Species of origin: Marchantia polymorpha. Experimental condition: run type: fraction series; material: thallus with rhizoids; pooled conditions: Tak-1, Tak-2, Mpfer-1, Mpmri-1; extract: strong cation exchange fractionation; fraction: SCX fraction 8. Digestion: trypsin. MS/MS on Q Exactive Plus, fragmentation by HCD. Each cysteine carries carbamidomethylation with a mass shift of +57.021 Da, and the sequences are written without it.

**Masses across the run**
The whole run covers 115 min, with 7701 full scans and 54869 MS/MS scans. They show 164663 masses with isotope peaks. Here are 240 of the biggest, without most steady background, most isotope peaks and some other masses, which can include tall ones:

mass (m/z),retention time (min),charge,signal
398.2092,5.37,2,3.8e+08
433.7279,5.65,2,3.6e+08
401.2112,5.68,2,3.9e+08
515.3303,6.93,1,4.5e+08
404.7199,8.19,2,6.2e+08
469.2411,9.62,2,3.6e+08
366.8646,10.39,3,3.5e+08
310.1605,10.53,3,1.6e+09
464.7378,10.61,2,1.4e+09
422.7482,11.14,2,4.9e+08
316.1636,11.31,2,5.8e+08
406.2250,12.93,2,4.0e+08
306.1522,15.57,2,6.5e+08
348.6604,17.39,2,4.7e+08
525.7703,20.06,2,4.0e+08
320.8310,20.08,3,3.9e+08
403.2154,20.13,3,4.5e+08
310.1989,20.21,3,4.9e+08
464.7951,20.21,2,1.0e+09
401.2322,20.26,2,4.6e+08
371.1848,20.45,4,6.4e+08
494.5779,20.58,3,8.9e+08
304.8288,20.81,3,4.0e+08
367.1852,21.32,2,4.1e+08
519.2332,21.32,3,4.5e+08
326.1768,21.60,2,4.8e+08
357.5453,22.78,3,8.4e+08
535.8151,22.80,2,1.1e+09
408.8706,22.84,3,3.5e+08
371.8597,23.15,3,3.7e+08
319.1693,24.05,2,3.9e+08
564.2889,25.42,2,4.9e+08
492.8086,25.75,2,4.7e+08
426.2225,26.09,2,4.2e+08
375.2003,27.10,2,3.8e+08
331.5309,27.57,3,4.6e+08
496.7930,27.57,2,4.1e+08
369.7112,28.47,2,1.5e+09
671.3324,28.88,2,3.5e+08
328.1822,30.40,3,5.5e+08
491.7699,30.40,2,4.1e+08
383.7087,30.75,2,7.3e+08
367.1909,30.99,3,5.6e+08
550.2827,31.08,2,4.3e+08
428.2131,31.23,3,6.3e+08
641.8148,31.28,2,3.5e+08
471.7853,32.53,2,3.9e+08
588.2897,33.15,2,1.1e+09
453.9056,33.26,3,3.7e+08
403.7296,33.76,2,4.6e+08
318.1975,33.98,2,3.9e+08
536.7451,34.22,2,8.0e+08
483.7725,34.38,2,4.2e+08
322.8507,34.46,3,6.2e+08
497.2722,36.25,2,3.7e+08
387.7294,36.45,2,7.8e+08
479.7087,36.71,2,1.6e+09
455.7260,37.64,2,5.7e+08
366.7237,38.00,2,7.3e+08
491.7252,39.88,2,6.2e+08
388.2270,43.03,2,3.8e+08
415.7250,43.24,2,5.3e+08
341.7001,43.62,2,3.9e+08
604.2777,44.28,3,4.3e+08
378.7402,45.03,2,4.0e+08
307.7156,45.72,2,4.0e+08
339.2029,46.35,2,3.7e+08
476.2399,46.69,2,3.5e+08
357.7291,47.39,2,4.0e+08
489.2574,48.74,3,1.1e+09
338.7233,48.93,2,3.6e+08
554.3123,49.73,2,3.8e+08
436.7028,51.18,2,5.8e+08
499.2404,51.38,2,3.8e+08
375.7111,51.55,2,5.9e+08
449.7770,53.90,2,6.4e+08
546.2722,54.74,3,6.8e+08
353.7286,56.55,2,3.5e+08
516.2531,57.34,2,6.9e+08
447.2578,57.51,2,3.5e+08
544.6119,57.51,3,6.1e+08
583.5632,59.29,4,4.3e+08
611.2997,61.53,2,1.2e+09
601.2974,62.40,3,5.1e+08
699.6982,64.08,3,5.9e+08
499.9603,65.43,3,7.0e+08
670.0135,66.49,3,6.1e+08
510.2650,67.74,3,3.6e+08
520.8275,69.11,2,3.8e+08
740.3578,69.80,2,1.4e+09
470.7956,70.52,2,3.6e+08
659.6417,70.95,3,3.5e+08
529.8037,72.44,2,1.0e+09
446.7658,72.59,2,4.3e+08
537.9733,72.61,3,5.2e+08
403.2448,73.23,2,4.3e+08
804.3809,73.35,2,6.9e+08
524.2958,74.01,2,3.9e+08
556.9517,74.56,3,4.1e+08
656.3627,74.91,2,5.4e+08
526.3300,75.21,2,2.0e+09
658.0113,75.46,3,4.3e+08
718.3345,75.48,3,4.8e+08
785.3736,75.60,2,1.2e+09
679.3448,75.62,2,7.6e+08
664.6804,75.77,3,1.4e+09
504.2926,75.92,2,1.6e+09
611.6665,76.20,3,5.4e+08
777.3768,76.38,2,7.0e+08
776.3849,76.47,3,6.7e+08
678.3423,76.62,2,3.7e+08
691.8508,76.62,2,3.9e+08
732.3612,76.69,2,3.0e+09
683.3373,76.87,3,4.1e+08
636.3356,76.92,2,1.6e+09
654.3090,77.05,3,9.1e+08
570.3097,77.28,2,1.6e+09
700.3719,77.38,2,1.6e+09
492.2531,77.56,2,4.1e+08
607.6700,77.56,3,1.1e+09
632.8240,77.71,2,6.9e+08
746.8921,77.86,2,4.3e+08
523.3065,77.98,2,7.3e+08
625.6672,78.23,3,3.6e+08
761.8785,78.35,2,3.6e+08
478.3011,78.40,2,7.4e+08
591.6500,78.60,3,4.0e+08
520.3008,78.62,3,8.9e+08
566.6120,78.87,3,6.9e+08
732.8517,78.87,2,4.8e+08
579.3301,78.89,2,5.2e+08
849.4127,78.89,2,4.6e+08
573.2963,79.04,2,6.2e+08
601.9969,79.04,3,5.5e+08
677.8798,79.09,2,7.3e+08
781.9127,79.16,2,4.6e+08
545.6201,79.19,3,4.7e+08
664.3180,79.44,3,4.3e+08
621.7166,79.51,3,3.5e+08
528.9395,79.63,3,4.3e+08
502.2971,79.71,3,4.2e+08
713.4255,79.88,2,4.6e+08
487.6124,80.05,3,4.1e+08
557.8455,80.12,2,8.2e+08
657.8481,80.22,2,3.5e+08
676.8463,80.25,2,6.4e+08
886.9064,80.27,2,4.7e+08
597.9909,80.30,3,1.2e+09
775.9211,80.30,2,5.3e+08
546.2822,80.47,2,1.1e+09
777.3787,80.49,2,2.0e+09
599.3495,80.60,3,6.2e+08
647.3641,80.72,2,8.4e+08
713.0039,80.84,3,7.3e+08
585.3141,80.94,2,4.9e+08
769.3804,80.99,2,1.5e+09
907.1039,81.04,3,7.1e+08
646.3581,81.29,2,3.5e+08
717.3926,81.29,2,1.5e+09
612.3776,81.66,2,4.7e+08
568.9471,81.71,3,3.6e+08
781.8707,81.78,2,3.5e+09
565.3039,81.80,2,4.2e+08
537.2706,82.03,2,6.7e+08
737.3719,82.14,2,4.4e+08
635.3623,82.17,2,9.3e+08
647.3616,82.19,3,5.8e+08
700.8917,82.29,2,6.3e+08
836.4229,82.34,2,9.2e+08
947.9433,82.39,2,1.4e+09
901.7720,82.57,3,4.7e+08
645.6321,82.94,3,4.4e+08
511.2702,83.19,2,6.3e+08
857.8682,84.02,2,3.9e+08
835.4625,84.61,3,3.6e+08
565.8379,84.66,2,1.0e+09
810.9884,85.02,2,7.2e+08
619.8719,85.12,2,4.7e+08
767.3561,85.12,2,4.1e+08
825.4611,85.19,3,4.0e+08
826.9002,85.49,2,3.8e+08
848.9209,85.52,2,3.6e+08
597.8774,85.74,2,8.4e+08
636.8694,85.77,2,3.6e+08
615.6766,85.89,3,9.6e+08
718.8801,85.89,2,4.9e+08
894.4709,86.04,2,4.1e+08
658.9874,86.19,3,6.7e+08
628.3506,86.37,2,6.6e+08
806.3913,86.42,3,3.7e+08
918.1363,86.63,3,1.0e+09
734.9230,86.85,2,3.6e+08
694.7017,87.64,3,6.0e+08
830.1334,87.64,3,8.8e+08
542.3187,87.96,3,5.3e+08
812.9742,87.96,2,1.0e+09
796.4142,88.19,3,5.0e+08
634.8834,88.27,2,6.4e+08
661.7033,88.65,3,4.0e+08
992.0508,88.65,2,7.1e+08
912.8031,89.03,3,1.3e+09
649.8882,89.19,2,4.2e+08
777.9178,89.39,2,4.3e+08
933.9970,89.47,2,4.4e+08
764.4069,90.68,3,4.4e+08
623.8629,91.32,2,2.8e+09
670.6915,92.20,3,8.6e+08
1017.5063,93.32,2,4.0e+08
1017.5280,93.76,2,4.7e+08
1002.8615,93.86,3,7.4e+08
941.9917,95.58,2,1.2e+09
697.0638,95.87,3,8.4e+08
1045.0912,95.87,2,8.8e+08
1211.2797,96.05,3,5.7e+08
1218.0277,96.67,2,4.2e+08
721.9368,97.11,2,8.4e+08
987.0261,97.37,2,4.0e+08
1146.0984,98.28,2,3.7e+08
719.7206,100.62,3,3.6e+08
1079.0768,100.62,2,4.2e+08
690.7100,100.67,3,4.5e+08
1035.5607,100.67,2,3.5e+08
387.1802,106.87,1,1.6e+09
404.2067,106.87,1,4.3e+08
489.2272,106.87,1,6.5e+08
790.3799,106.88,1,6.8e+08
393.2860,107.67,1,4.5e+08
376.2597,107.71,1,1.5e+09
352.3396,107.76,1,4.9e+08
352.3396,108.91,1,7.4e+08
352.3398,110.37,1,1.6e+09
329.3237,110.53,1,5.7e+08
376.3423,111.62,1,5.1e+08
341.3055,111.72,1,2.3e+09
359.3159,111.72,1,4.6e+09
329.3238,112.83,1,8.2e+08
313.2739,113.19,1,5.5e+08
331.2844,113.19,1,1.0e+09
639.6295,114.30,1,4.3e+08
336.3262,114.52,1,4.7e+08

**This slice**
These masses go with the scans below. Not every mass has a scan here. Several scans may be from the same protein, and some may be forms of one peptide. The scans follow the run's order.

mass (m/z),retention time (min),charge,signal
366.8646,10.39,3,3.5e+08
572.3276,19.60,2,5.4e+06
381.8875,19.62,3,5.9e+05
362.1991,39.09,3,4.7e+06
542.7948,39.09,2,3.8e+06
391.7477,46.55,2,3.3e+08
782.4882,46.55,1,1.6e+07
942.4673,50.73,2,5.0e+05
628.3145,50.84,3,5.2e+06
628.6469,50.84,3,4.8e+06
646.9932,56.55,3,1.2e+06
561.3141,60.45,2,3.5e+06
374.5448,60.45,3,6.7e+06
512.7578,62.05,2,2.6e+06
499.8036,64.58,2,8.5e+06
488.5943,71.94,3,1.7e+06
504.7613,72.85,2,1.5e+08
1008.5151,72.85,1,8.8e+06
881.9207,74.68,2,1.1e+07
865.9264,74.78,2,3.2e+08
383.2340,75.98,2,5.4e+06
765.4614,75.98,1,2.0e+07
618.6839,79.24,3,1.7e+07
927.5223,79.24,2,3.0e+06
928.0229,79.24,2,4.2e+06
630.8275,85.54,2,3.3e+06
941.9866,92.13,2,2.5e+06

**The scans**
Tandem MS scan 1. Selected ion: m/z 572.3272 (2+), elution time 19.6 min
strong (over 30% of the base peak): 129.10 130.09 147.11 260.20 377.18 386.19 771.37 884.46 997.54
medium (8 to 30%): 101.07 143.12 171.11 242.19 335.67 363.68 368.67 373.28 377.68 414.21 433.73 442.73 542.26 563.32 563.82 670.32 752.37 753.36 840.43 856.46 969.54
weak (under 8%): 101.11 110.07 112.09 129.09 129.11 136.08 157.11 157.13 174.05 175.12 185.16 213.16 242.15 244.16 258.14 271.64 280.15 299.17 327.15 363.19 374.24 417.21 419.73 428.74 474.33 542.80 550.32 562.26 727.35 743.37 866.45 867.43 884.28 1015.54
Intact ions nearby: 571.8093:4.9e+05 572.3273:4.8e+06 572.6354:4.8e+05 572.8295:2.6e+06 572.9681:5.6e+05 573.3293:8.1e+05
Annotated peaks: 147.11 is y1, 260.20 is y2, 373.28 is y3, 474.33 is y4, 414.21 is b3, 542.26 is b4, 271.64 is b4++, 670.32 is b5, 335.67 is b5++, 771.37 is b6, 386.19 is b6++, 884.46 is b7, 442.73 is b7++, 997.54 is b8, 129.10 is y1-H2O, 130.09 is y1-NH3, 242.19 is y2-H2O, 327.15 is b5-NH3++, 753.36 is b6-H2O, 377.18 is b6-H2O++, 866.45 is b7-H2O, 867.43 is b7-NH3, 433.73 is b7-H2O++, 129.11 is a1, 743.37 is a6, 856.46 is a7, 969.54 is a8, 563.32 is prec-H2O++, 563.82 is prec-NH3++, 101.07 is immonium Q, 101.11 is immonium K, 112.09 is immonium R-NH3
Candidate: RQEQQTLLK (confidence 99%)
Protein: protein-histidine N-methyltransferase (Mp_7g19620, A0AAF6C1H8)

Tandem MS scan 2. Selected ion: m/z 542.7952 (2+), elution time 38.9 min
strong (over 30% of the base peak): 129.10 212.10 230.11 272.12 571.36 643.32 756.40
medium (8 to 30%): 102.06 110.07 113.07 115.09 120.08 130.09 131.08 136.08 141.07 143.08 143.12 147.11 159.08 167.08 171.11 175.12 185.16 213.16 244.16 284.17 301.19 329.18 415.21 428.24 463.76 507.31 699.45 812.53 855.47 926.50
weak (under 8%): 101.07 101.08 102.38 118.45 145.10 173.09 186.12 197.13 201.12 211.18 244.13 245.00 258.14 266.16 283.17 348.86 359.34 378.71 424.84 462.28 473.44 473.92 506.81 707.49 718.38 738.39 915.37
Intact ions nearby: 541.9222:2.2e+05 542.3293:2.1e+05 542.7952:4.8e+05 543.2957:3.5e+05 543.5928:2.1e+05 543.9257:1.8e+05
Annotated peaks: 147.11 is y1, 284.17 is y2, 415.21 is y3, 643.32 is y5, 756.40 is y6, 378.71 is y6++, 855.47 is y7, 428.24 is y7++, 926.50 is y8, 463.76 is y8++, 159.08 is b2, 230.11 is b3, 329.18 is b4, 129.10 is y1-H2O, 130.09 is y1-NH3, 266.16 is y2-H2O, 738.39 is y6-H2O, 141.07 is b2-H2O, 212.10 is b3-H2O, 131.08 is a2, 301.19 is a4, 143.12 is AV-CO internal, 145.10 is TA-CO internal, 171.11 is AV internal, 173.09 is TA internal, 185.16 is VL-CO internal, 213.16 is VL internal, 102.06 is immonium E, 110.07 is immonium H
Candidate: GTAVLVEMHK (confidence 99%)
Protein: protein-histidine N-methyltransferase (Mp_7g19620, A0AAF6C1H8)

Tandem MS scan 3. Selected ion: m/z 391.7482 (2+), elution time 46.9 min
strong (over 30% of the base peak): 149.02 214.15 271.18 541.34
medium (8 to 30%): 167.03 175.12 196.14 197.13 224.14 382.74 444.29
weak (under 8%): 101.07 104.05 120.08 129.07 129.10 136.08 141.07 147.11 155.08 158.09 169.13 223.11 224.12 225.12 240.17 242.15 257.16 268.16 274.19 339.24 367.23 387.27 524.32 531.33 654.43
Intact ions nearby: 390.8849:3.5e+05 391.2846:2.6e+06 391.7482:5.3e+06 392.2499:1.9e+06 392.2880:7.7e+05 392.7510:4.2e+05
Annotated peaks: 175.12 is y1, 274.19 is y2, 387.27 is y3, 444.29 is y4, 541.34 is y5, 271.18 is y5++, 654.43 is y6, 242.15 is b2, 158.09 is y1-NH3, 257.16 is y2-NH3, 524.32 is y5-NH3, 224.14 is b2-H2O, 225.12 is b2-NH3, 101.07 is a1, 214.15 is a2, 382.74 is prec-H2O++, 155.08 is PG internal, 268.16 is LPG internal, 367.23 is PGIV internal
Candidate: QLPGIVR (confidence 99%)
Protein: Ribosomal protein L15 (AXG93_1130s1390, A0A176VJD1)

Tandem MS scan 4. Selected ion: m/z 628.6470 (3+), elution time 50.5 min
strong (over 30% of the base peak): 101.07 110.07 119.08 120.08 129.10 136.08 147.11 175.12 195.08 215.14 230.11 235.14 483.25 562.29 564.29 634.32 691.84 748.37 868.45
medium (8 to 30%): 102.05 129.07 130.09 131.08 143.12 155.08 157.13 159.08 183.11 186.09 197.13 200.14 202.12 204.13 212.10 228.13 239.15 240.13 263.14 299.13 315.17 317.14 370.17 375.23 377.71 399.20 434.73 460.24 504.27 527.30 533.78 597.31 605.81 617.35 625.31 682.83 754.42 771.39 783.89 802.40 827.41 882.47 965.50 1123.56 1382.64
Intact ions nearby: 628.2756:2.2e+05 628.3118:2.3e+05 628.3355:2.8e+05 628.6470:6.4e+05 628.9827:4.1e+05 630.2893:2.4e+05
Annotated peaks: 175.12 is y1, 375.23 is y3, 504.27 is y4, 617.35 is y5, 754.42 is y6, 377.71 is y6++, 882.47 is y7, 533.78 is y9++, 562.29 is y10++, 605.81 is y11++, 634.32 is y12++, 1382.64 is y13, 691.84 is y13++, 748.37 is y14++, 783.89 is y15++, 827.41 is y16++, 230.11 is b2, 317.14 is b3, 597.31 is y11-NH3++, 625.31 is y12-H2O++, 682.83 is y13-H2O++, 212.10 is b2-H2O, 299.13 is b3-H2O, 370.17 is b4-H2O, 483.25 is b5-H2O, 202.12 is a2, 131.08 is SA-CO internal, 155.08 is GP internal, 159.08 is SA internal, 101.07 is immonium Q, 102.05 is immonium E, 110.07 is immonium H
Candidate: TQSAIDGSGPSQHLESIR with an M+1 precursor (confidence 99%)
Protein: protein-histidine N-methyltransferase (Mp_7g19620, A0AAF6C1H8)

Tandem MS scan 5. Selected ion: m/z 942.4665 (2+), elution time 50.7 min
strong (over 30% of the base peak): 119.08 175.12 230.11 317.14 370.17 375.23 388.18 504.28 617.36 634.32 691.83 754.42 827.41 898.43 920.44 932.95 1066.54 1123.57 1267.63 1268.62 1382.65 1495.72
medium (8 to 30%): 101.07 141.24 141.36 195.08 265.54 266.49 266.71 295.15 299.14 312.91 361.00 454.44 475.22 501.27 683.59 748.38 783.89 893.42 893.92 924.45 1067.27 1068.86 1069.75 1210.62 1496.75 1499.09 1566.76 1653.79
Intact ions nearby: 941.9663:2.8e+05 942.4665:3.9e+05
Annotated peaks: 175.12 is y1, 375.23 is y3, 504.28 is y4, 617.36 is y5, 754.42 is y6, 1123.57 is y10, 1210.62 is y11, 1267.63 is y12, 634.32 is y12++, 1382.65 is y13, 691.83 is y13++, 748.38 is y14++, 783.89 is y15++, 827.41 is y16++, 230.11 is b2, 317.14 is b3, 388.18 is b4, 501.27 is b5, 299.14 is b3-H2O, 370.17 is b4-H2O, 932.95 is prec-H2O++, 101.07 is immonium Q
Candidate: TQSAIDGSGPSQHLESIR with an M+1 precursor (confidence 99%)
Protein: protein-histidine N-methyltransferase (Mp_7g19620, A0AAF6C1H8)

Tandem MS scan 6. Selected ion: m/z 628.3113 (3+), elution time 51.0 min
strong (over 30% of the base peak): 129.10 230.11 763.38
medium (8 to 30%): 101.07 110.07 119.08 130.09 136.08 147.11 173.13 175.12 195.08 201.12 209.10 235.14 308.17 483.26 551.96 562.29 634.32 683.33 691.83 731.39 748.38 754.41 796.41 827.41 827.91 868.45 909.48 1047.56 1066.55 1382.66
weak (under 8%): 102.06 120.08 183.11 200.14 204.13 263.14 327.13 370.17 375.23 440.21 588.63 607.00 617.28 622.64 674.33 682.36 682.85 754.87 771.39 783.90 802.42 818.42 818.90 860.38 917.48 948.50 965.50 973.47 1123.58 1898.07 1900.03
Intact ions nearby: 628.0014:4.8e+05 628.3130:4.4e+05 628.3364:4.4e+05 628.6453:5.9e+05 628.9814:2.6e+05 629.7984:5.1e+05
Annotated peaks: 175.12 is y1, 375.23 is y3, 1066.55 is y9, 1123.58 is y10, 562.29 is y10++, 634.32 is y12++, 1382.66 is y13, 691.83 is y13++, 748.38 is y14++, 783.90 is y15++, 827.41 is y16++, 230.11 is b2, 818.90 is y16-NH3++, 370.17 is b4-H2O, 483.26 is b5-H2O, 622.64 is prec-NH3+++, 101.07 is immonium Q, 102.06 is immonium E, 110.07 is immonium H, 827.91 is y16++ iso1
Candidate: TQSAIDGSGPSQHLESIR (confidence 99%)
Protein: protein-histidine N-methyltransferase (Mp_7g19620, A0AAF6C1H8)

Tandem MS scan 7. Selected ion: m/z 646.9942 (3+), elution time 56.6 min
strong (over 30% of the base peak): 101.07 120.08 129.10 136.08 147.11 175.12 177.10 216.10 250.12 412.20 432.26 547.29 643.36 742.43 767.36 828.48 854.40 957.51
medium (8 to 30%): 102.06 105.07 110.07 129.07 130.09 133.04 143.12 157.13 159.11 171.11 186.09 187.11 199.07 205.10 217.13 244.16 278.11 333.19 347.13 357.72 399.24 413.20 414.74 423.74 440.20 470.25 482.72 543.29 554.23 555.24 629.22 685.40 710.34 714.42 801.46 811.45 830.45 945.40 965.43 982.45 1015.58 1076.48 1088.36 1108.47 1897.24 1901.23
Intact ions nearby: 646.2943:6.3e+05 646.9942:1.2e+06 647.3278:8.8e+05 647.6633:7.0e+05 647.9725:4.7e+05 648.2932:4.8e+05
Annotated peaks: 175.12 is y1, 333.19 is y3, 432.26 is y4, 547.29 is y5, 710.34 is y6, 767.36 is y7, 854.40 is y8, 982.45 is y9, 399.24 is b3, 643.36 is b5, 742.43 is b6, 957.51 is b8, 543.29 is b9++, 965.43 is y9-NH3, 482.72 is y9-H2O++, 811.45 is b7-H2O, 470.25 is b8-H2O++, 159.11 is VS-CO internal, 187.11 is VS internal, 216.10 is SQ internal, 101.07 is immonium Q, 102.06 is immonium E, 120.08 is immonium F, 136.08 is immonium Y
Candidate: LERPFVSQQSGYDVSAR (confidence 99%)
Protein: protein-histidine N-methyltransferase (Mp_7g19620, A0AAF6C1H8)

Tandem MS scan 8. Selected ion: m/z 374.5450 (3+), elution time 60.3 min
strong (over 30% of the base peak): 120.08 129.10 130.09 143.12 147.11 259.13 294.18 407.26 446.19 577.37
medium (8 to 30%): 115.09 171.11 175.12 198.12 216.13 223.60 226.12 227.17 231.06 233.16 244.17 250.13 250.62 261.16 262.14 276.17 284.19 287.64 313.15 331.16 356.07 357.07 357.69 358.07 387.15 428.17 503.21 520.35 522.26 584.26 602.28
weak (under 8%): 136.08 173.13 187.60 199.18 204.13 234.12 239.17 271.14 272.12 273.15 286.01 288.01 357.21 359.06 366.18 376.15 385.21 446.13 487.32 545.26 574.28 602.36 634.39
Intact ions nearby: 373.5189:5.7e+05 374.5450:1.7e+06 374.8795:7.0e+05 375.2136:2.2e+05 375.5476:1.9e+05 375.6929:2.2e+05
Annotated peaks: 147.11 is y1, 294.18 is y2, 407.26 is y3, 204.13 is y3++, 520.35 is y4, 577.37 is y5, 216.13 is b2, 331.16 is b3, 446.19 is b4, 223.60 is b4++, 545.26 is b5, 602.28 is b6, 129.10 is y1-H2O, 130.09 is y1-NH3, 276.17 is y2-H2O, 198.12 is b2-H2O, 313.15 is b3-H2O, 428.17 is b4-H2O, 584.26 is b6-H2O, 574.28 is a6, 143.12 is GL-CO internal, 171.11 is GL internal, 199.18 is LL-CO internal, 227.17 is LL internal, 231.06 is DD internal, 233.16 is LF-CO internal, 261.16 is LF internal, 272.12 is DVG internal, 284.19 is GLL internal, 385.21 is DVGL internal, 120.08 is immonium F
Candidate: SKDDVGLLFK (confidence 99%)
Protein: protein-histidine N-methyltransferase (Mp_7g19620, A0AAF6C1H8)

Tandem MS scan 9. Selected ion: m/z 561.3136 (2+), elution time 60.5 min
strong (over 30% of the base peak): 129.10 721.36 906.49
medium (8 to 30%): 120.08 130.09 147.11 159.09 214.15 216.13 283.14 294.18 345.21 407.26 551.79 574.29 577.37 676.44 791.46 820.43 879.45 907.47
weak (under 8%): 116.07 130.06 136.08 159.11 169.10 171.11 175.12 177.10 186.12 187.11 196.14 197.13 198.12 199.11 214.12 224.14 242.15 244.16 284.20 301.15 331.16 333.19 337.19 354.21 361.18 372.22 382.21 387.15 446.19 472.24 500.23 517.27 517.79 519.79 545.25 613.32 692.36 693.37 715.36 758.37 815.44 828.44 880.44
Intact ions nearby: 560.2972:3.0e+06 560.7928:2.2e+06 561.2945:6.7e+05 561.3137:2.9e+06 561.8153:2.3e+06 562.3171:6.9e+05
Same neutral mass as scan 8, in a different charge state and at about the same time. Recurring here: that scan's b2, b3, b4, b5, y1, y2, y3 and y5.
Annotated peaks: 147.11 is y1, 294.18 is y2, 407.26 is y3, 577.37 is y5, 676.44 is y6, 791.46 is y7, 906.49 is y8, 517.79 is y9++, 216.13 is b2, 331.16 is b3, 446.19 is b4, 545.25 is b5, 715.36 is b7, 828.44 is b8, 129.10 is y1-H2O, 130.09 is y1-NH3, 198.12 is b2-H2O, 199.11 is b2-NH3, 284.20 is GLL internal, 387.15 is DDVG internal, 120.08 is immonium F
Candidate: SKDDVGLLFK (confidence 99%)
Protein: protein-histidine N-methyltransferase (Mp_7g19620, A0AAF6C1H8)

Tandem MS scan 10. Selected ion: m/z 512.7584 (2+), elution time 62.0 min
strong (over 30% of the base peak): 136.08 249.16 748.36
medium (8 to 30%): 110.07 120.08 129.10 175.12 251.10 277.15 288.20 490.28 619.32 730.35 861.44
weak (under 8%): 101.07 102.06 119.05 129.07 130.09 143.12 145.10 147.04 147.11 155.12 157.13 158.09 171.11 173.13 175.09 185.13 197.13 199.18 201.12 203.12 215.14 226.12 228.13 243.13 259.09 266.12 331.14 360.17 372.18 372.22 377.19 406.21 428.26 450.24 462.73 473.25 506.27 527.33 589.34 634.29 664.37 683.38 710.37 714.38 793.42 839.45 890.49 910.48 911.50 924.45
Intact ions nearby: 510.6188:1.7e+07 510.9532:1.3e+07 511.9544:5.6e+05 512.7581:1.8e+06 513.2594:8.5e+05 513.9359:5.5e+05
Annotated peaks: 175.12 is y1, 377.19 is y2, 490.28 is y3, 619.32 is y4, 748.36 is y5, 861.44 is y6, 277.15 is b2, 158.09 is y1-NH3, 360.17 is y2-NH3, 473.25 is y3-NH3, 730.35 is y5-H2O, 249.16 is a2, 215.14 is IE-CO internal, 243.13 is IE internal, 259.09 is EE internal, 372.18 is IEE internal, 102.06 is immonium E, 136.08 is immonium Y
Candidate: YIEELW[Oxidation]R (confidence 90%)
Protein: Ribosomal protein L15 (AXG93_1130s1390, A0A176VJD1)

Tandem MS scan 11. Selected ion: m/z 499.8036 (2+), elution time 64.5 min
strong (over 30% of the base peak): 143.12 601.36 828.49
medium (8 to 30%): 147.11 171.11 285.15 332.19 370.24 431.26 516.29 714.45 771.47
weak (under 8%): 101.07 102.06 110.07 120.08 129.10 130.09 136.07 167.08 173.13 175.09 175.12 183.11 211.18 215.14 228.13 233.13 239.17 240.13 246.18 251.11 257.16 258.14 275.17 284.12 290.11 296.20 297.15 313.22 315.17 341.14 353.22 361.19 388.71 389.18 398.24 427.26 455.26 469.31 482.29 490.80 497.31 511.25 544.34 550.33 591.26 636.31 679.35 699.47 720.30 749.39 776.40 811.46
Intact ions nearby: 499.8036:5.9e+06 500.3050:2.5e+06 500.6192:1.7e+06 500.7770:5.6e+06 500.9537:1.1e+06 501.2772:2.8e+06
Annotated peaks: 147.11 is y1, 275.17 is y2, 332.19 is y3, 431.26 is y4, 544.34 is y5, 601.36 is y6, 714.45 is y7, 771.47 is y8, 828.49 is y9, 171.11 is b2, 228.13 is b3, 285.15 is b4, 398.24 is b5, 455.26 is b6, 129.10 is y1-H2O, 130.09 is y1-NH3, 257.16 is y2-H2O, 258.14 is y2-NH3, 315.17 is y3-NH3, 811.46 is y9-NH3, 550.33 is b7-H2O, 143.12 is a2, 370.24 is a5, 427.26 is a6, 490.80 is prec-H2O++, 101.07 is immonium Q
Candidate: GLGGLGLVGQK (confidence 99%)
Protein: protein-histidine N-methyltransferase (Mp_7g19620, A0AAF6C1H8)

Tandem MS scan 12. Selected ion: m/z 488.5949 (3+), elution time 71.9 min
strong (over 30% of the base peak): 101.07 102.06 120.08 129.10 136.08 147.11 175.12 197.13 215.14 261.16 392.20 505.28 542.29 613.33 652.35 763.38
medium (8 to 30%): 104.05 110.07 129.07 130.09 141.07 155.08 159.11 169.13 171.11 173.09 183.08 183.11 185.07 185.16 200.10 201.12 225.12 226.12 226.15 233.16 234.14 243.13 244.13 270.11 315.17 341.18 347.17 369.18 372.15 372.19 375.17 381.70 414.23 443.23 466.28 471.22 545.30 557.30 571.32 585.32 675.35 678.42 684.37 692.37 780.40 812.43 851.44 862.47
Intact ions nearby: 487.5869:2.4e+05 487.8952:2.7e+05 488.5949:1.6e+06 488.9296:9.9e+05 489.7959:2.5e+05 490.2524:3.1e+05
Annotated peaks: 147.11 is y1, 261.16 is y2, 392.20 is y3, 505.28 is y4, 652.35 is y5, 780.40 is y6, 851.44 is y7, 244.13 is b2, 315.17 is b3, 414.23 is b4, 542.29 is b6, 613.33 is b7, 684.37 is b8, 812.43 is b9, 129.10 is y1-H2O, 130.09 is y1-NH3, 375.17 is y3-NH3, 763.38 is y6-NH3, 226.12 is b2-H2O, 129.07 is AG internal, 171.11 is AV internal, 200.10 is AQ internal, 347.17 is AQF internal, 101.07 is immonium Q, 104.05 is immonium M, 120.08 is immonium F
Candidate: KDAVAGAAQFLMNK (confidence 99%)
Protein: GST N-terminal domain-containing protein (AXG93_154s1230, A0A176VI85)

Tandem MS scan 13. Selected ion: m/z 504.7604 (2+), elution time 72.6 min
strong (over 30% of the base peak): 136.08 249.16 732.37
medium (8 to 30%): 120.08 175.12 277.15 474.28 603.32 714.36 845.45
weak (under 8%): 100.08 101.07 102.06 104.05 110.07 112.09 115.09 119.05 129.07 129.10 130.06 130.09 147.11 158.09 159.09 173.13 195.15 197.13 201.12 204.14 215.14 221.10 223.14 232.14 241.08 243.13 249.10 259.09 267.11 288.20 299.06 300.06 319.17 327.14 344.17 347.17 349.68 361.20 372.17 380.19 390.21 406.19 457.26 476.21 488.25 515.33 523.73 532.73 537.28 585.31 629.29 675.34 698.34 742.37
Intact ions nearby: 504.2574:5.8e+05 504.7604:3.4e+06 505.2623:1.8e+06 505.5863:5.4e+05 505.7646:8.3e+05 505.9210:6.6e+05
Compared with scan 10, this peptide measures about 16.00 Da lighter. Recurring here: that scan's b2 and y1. Shifted by that mass: scan 10's y2 to 361.20, y3 to 474.28, y4 to 603.32, y5 to 732.37, y6 to 845.45.
Annotated peaks: 175.12 is y1, 361.20 is y2, 474.28 is y3, 603.32 is y4, 732.37 is y5, 845.45 is y6, 277.15 is b2, 406.19 is b3, 158.09 is y1-NH3, 344.17 is y2-NH3, 457.26 is y3-NH3, 585.31 is y4-H2O, 714.36 is y5-H2O, 249.16 is a2, 215.14 is IE-CO internal, 241.08 is EE-H2O internal, 243.13 is IE internal, 259.09 is EE internal, 372.17 is IEE internal, 102.06 is immonium E, 112.09 is immonium R-NH3, 136.08 is immonium Y, 159.09 is immonium W
Candidate: YIEELWR (confidence 99%)
Protein: Ribosomal protein L15 (AXG93_1130s1390, A0A176VJD1)

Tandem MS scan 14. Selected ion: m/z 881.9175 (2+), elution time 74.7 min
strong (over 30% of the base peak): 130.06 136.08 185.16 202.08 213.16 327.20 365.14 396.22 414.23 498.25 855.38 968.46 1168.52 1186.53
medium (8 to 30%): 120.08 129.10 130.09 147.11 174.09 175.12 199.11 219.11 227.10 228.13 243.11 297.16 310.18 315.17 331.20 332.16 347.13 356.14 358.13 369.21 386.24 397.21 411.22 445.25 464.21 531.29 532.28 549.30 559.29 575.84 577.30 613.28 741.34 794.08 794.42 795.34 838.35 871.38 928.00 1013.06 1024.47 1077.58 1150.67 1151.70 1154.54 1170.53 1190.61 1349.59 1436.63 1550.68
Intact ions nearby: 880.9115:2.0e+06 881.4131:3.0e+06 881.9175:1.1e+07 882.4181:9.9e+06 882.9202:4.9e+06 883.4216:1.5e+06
Annotated peaks: 147.11 is y1, 310.18 is y2, 411.22 is y3, 498.25 is y4, 613.28 is y5, 741.34 is y6, 855.38 is y7, 968.46 is y8, 1186.53 is y9, 1349.59 is y10, 1436.63 is y11, 1550.68 is y12, 213.16 is b2, 327.20 is b3, 414.23 is b4, 577.30 is b5, 129.10 is y1-H2O, 130.09 is y1-NH3, 838.35 is y7-NH3, 1168.52 is y9-H2O, 396.22 is b4-H2O, 397.21 is b4-NH3, 559.29 is b5-H2O, 185.16 is a2, 386.24 is a4, 549.30 is a5, 174.09 is NS-CO internal, 202.08 is NS internal, 228.13 is LN internal, 243.11 is NQ internal, 297.16 is LNS-H2O internal, 315.17 is LNS internal, 332.16 is W[Dioxidation]I internal, 347.13 is NSY-H2O internal, 358.13 is NQD internal, 365.14 is NSY internal, 136.08 is immonium Y
Candidate: VLNSYW[Dioxidation]INQDSTYK (confidence 90%)
Protein: Ribosomal protein L15 (AXG93_1130s1390, A0A176VJD1)

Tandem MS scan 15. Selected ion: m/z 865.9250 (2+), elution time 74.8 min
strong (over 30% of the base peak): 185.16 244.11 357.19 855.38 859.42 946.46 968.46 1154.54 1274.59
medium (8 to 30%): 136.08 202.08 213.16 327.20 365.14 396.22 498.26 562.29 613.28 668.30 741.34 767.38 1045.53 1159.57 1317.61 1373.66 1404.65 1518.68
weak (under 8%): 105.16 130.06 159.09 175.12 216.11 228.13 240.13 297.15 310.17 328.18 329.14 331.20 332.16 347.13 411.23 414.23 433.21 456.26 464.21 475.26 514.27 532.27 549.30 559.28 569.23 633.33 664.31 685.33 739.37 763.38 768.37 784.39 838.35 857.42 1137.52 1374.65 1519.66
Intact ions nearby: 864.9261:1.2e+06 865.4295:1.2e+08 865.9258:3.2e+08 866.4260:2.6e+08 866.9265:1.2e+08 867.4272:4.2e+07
Against scan 14, the neutral mass is about 31.99 Da lighter. Shared peaks include that scan's b4, y2, y3, y4, y5, y6, y7 and y8. Moved by the same mass: that scan's y9 to 1154.54, y10 to 1317.61, y11 to 1404.65, y12 to 1518.68.
Annotated peaks: 310.17 is y2, 411.23 is y3, 498.26 is y4, 613.28 is y5, 741.34 is y6, 855.38 is y7, 968.46 is y8, 1154.54 is y9, 1317.61 is y10, 1404.65 is y11, 1518.68 is y12, 213.16 is b2, 327.20 is b3, 414.23 is b4, 763.38 is b6, 838.35 is y7-NH3, 1137.52 is y9-NH3, 396.22 is b4-H2O, 559.28 is b5-H2O, 859.42 is b7-NH3, 185.16 is a2, 857.42 is prec-NH3++, 202.08 is NS internal, 228.13 is LN internal, 347.13 is NSY-H2O internal, 365.14 is NSY internal, 136.08 is immonium Y, 159.09 is immonium W
Candidate: VLNSYWINQDSTYK (confidence 99%)
Protein: Ribosomal protein L15 (AXG93_1130s1390, A0A176VJD1)

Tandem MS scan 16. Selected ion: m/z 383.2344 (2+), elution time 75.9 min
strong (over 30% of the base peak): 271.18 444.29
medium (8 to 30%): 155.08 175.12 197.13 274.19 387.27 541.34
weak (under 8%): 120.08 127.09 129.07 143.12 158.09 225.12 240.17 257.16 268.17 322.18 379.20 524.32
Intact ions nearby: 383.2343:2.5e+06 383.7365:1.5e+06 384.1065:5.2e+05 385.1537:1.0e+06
Against scan 3, the neutral mass is about 17.03 Da lighter. Shared peaks include scan 3's y1, y2, y3, y4, y5 and y5++. Shifted by that mass: scan 3's b2 to 225.12.
Annotated peaks: 175.12 is y1, 274.19 is y2, 387.27 is y3, 444.29 is y4, 541.34 is y5, 271.18 is y5++, 225.12 is b2, 322.18 is b3, 379.20 is b4, 158.09 is y1-NH3, 257.16 is y2-NH3, 524.32 is y5-NH3, 197.13 is a2, 127.09 is PG-CO internal, 155.08 is PG internal, 268.17 is LPG internal
Candidate: [Gln->pyro-Glu]-QLPGIVR (confidence 99%)
Protein: Ribosomal protein L15 (AXG93_1130s1390, A0A176VJD1)

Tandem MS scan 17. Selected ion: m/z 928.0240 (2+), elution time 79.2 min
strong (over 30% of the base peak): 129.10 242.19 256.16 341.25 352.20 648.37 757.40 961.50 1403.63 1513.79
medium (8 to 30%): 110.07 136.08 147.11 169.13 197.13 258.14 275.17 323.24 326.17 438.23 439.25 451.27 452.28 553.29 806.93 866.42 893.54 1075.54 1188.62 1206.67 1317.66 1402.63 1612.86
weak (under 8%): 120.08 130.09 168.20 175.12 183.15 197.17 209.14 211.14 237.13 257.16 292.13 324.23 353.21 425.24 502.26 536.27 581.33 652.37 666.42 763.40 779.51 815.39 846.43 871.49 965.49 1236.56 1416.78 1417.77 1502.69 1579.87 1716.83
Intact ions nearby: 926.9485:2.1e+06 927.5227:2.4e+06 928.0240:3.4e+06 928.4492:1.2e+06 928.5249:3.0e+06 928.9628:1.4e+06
Annotated peaks: 147.11 is y1, 275.17 is y2, 438.23 is y3, 648.37 is y5, 961.50 is y8, 1075.54 is y9, 1188.62 is y10, 1317.66 is y11, 1513.79 is y13, 757.40 is y13++, 1612.86 is y14, 806.93 is y14++, 242.19 is b2, 341.25 is b3, 666.42 is b6, 779.51 is b7, 893.54 is b8, 1206.67 is b11, 652.37 is b12++, 1579.87 is b14, 129.10 is y1-H2O, 130.09 is y1-NH3, 258.14 is y2-NH3, 846.43 is y7-H2O, 323.24 is b3-H2O, 324.23 is b3-NH3, 169.13 is VP-CO internal, 183.15 is PL-CO internal, 197.13 is VP internal, 211.14 is PL internal, 292.13 is YQ internal, 326.17 is PVE internal, 425.24 is VPVE internal, 439.25 is PVEL internal, 502.26 is PLYQ internal, 553.29 is PVELN internal, 136.08 is immonium Y
Candidate: IKVPVELNPTDPLYQK with an M+1 precursor (confidence 99%)
Protein: protein-histidine N-methyltransferase (Mp_7g19620, A0AAF6C1H8)

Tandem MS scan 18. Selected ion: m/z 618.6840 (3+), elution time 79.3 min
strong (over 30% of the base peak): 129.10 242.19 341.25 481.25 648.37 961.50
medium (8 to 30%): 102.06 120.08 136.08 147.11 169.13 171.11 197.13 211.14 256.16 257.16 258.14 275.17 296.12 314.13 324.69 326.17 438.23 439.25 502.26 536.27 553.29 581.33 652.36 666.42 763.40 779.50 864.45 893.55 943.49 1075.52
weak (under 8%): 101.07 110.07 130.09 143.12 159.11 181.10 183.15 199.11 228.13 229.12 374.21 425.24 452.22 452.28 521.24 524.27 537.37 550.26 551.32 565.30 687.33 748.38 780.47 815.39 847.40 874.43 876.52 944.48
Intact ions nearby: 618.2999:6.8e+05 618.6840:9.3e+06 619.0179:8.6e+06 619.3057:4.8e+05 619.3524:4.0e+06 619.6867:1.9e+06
Annotated peaks: 147.11 is y1, 275.17 is y2, 438.23 is y3, 551.32 is y4, 648.37 is y5, 324.69 is y5++, 763.40 is y6, 864.45 is y7, 961.50 is y8, 481.25 is y8++, 242.19 is b2, 341.25 is b3, 537.37 is b5, 666.42 is b6, 779.50 is b7, 893.55 is b8, 652.36 is b12++, 129.10 is y1-H2O, 130.09 is y1-NH3, 257.16 is y2-H2O, 258.14 is y2-NH3, 943.49 is y8-H2O, 211.14 is b4-NH3++, 876.52 is b8-NH3, 169.13 is VP-CO internal, 171.11 is PT-CO internal, 181.10 is PT-H2O internal, 197.13 is VP internal, 199.11 is PT internal, 228.13 is LN internal, 229.12 is VE internal, 296.12 is PTD-H2O internal, 314.13 is PTD internal, 326.17 is PVE internal, 374.21 is PLY internal, 425.24 is VPVE internal, 439.25 is PVEL internal, 502.26 is PLYQ internal, 524.27 is PTDPL internal, 553.29 is PVELN internal, 687.33 is PTDPLY internal, 101.07 is immonium Q, 102.06 is immonium E, 136.08 is immonium Y
Candidate: IKVPVELNPTDPLYQK (confidence 99%)
Protein: protein-histidine N-methyltransferase (Mp_7g19620, A0AAF6C1H8)

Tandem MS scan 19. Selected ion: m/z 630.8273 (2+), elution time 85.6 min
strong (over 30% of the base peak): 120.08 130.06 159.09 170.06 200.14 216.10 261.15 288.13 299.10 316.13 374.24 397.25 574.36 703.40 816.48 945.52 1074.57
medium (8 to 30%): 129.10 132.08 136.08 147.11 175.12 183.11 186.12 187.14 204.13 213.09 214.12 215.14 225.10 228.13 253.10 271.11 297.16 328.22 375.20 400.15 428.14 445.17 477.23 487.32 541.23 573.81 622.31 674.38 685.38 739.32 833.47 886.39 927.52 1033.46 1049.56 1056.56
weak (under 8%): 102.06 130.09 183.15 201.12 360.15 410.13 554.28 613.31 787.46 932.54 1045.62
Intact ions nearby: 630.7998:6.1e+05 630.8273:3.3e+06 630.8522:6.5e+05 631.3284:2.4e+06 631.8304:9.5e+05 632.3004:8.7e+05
Annotated peaks: 147.11 is y1, 204.13 is y2, 261.15 is y3, 374.24 is y4, 487.32 is y5, 703.40 is y7, 816.48 is y8, 945.52 is y9, 1074.57 is y10, 316.13 is b2, 445.17 is b3, 129.10 is y1-H2O, 130.09 is y1-NH3, 186.12 is y2-H2O, 685.38 is y7-H2O, 927.52 is y9-H2O, 1056.56 is y10-H2O, 288.13 is a2, 622.31 is prec-NH3++, 183.11 is SL-H2O internal, 201.12 is SL internal, 102.06 is immonium E, 159.09 is immonium W
Candidate: WEELESLLGGK (confidence 99%)
Protein: GST N-terminal domain-containing protein (AXG93_154s1230, A0A176VI85)
Likely also present: NLFFFDASDGK [z=2] - 228.13 is b2, 375.20 is b3, 477.23 is y5, 886.39 is y8, 1033.46 is y9

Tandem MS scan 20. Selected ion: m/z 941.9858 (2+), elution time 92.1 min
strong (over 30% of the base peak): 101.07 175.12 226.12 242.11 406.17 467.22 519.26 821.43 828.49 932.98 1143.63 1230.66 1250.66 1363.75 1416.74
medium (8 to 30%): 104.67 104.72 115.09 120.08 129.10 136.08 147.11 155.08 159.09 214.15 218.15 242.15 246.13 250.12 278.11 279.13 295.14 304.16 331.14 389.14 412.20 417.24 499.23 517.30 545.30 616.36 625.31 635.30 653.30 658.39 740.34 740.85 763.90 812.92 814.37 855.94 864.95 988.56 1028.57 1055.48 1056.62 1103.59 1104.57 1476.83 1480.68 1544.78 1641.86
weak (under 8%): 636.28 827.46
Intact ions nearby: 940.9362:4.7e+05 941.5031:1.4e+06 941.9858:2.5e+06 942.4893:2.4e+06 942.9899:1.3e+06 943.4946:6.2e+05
Annotated peaks: 175.12 is y1, 304.16 is y2, 417.24 is y3, 545.30 is y4, 658.39 is y5, 828.49 is y7, 1143.63 is y10, 1230.66 is y11, 1416.74 is y12, 1641.86 is y14, 821.43 is y14++, 864.95 is y15++, 155.08 is b2, 242.11 is b3, 467.22 is b5, 653.30 is b6, 740.34 is b7, 1055.48 is b10, 763.90 is y13-H2O++, 812.92 is y14-NH3++, 855.94 is y15-H2O++, 635.30 is b6-H2O, 636.28 is b6-NH3, 625.31 is a6, 932.98 is prec-H2O++, 214.15 is LQ-CO internal, 226.12 is PQ internal, 242.15 is LQ internal, 412.20 is PQW internal, 499.23 is SPQW internal, 101.07 is immonium Q, 159.09 is immonium W
Candidate: PGSPQWSSLDGLLQLER (confidence 99%)
Protein: GST N-terminal domain-containing protein (AXG93_154s1230, A0A176VI85)

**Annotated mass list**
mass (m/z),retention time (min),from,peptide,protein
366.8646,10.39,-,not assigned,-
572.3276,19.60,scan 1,RQEQQTLLK,protein-histidine N-methyltransferase (A0AAF6C1H8)
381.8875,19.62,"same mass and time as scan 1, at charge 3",RQEQQTLLK,protein-histidine N-methyltransferase (A0AAF6C1H8)
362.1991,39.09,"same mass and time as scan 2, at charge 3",GTAVLVEMHK,protein-histidine N-methyltransferase (A0AAF6C1H8)
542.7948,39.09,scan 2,GTAVLVEMHK,protein-histidine N-methyltransferase (A0AAF6C1H8)
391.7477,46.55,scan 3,QLPGIVR,Ribosomal protein L15 (A0A176VJD1)
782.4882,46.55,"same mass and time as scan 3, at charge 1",QLPGIVR,Ribosomal protein L15 (A0A176VJD1)
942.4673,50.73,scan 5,TQSAIDGSGPSQHLESIR with an M+1 precursor,protein-histidine N-methyltransferase (A0AAF6C1H8)
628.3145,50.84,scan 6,TQSAIDGSGPSQHLESIR,protein-histidine N-methyltransferase (A0AAF6C1H8)
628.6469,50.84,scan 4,TQSAIDGSGPSQHLESIR with an M+1 precursor,protein-histidine N-methyltransferase (A0AAF6C1H8)
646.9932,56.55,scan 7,LERPFVSQQSGYDVSAR,protein-histidine N-methyltransferase (A0AAF6C1H8)
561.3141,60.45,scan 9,SKDDVGLLFK,protein-histidine N-methyltransferase (A0AAF6C1H8)
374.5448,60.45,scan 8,SKDDVGLLFK,protein-histidine N-methyltransferase (A0AAF6C1H8)
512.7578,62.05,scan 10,YIEELW[Oxidation]R,Ribosomal protein L15 (A0A176VJD1)
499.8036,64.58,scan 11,GLGGLGLVGQK,protein-histidine N-methyltransferase (A0AAF6C1H8)
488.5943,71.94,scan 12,KDAVAGAAQFLMNK,GST N-terminal domain-containing protein (A0A176VI85)
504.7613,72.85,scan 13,YIEELWR,Ribosomal protein L15 (A0A176VJD1)
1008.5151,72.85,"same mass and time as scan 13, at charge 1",YIEELWR,Ribosomal protein L15 (A0A176VJD1)
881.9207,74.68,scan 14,VLNSYW[Dioxidation]INQDSTYK,Ribosomal protein L15 (A0A176VJD1)
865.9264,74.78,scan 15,VLNSYWINQDSTYK,Ribosomal protein L15 (A0A176VJD1)
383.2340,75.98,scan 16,[Gln->pyro-Glu]-QLPGIVR,Ribosomal protein L15 (A0A176VJD1)
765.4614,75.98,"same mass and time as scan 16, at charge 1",[Gln->pyro-Glu]-QLPGIVR,Ribosomal protein L15 (A0A176VJD1)
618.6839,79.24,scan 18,IKVPVELNPTDPLYQK,protein-histidine N-methyltransferase (A0AAF6C1H8)
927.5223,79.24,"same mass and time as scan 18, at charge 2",IKVPVELNPTDPLYQK,protein-histidine N-methyltransferase (A0AAF6C1H8)
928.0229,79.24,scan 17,IKVPVELNPTDPLYQK with an M+1 precursor,protein-histidine N-methyltransferase (A0AAF6C1H8)
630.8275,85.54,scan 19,WEELESLLGGK,GST N-terminal domain-containing protein (A0A176VI85)
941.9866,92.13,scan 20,PGSPQWSSLDGLLQLER,GST N-terminal domain-containing protein (A0A176VI85)

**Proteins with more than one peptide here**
- Scans 1, 2, 4, 5, 6, 7, 8, 9, 11, 17 and 18: 7 peptides of protein-histidine N-methyltransferase (Mp_7g19620, A0AAF6C1H8). These scans cover residues 41-58, 70-86, 145-154, 225-234, 367-382, 624-634 and 655-663 of its 684 residues.
- Scans 3, 10, 13, 14, 15 and 16: 3 peptides of Ribosomal protein L15 (AXG93_1130s1390, A0A176VJD1). These scans cover residues 6-12, 32-38 and 115-128 of its 204 residues.
- Scans 12, 19 and 20: 3 peptides of GST N-terminal domain-containing protein (AXG93_154s1230, A0A176VI85). These scans cover residues 94-104, 216-232 and 447-460 of its 491 residues.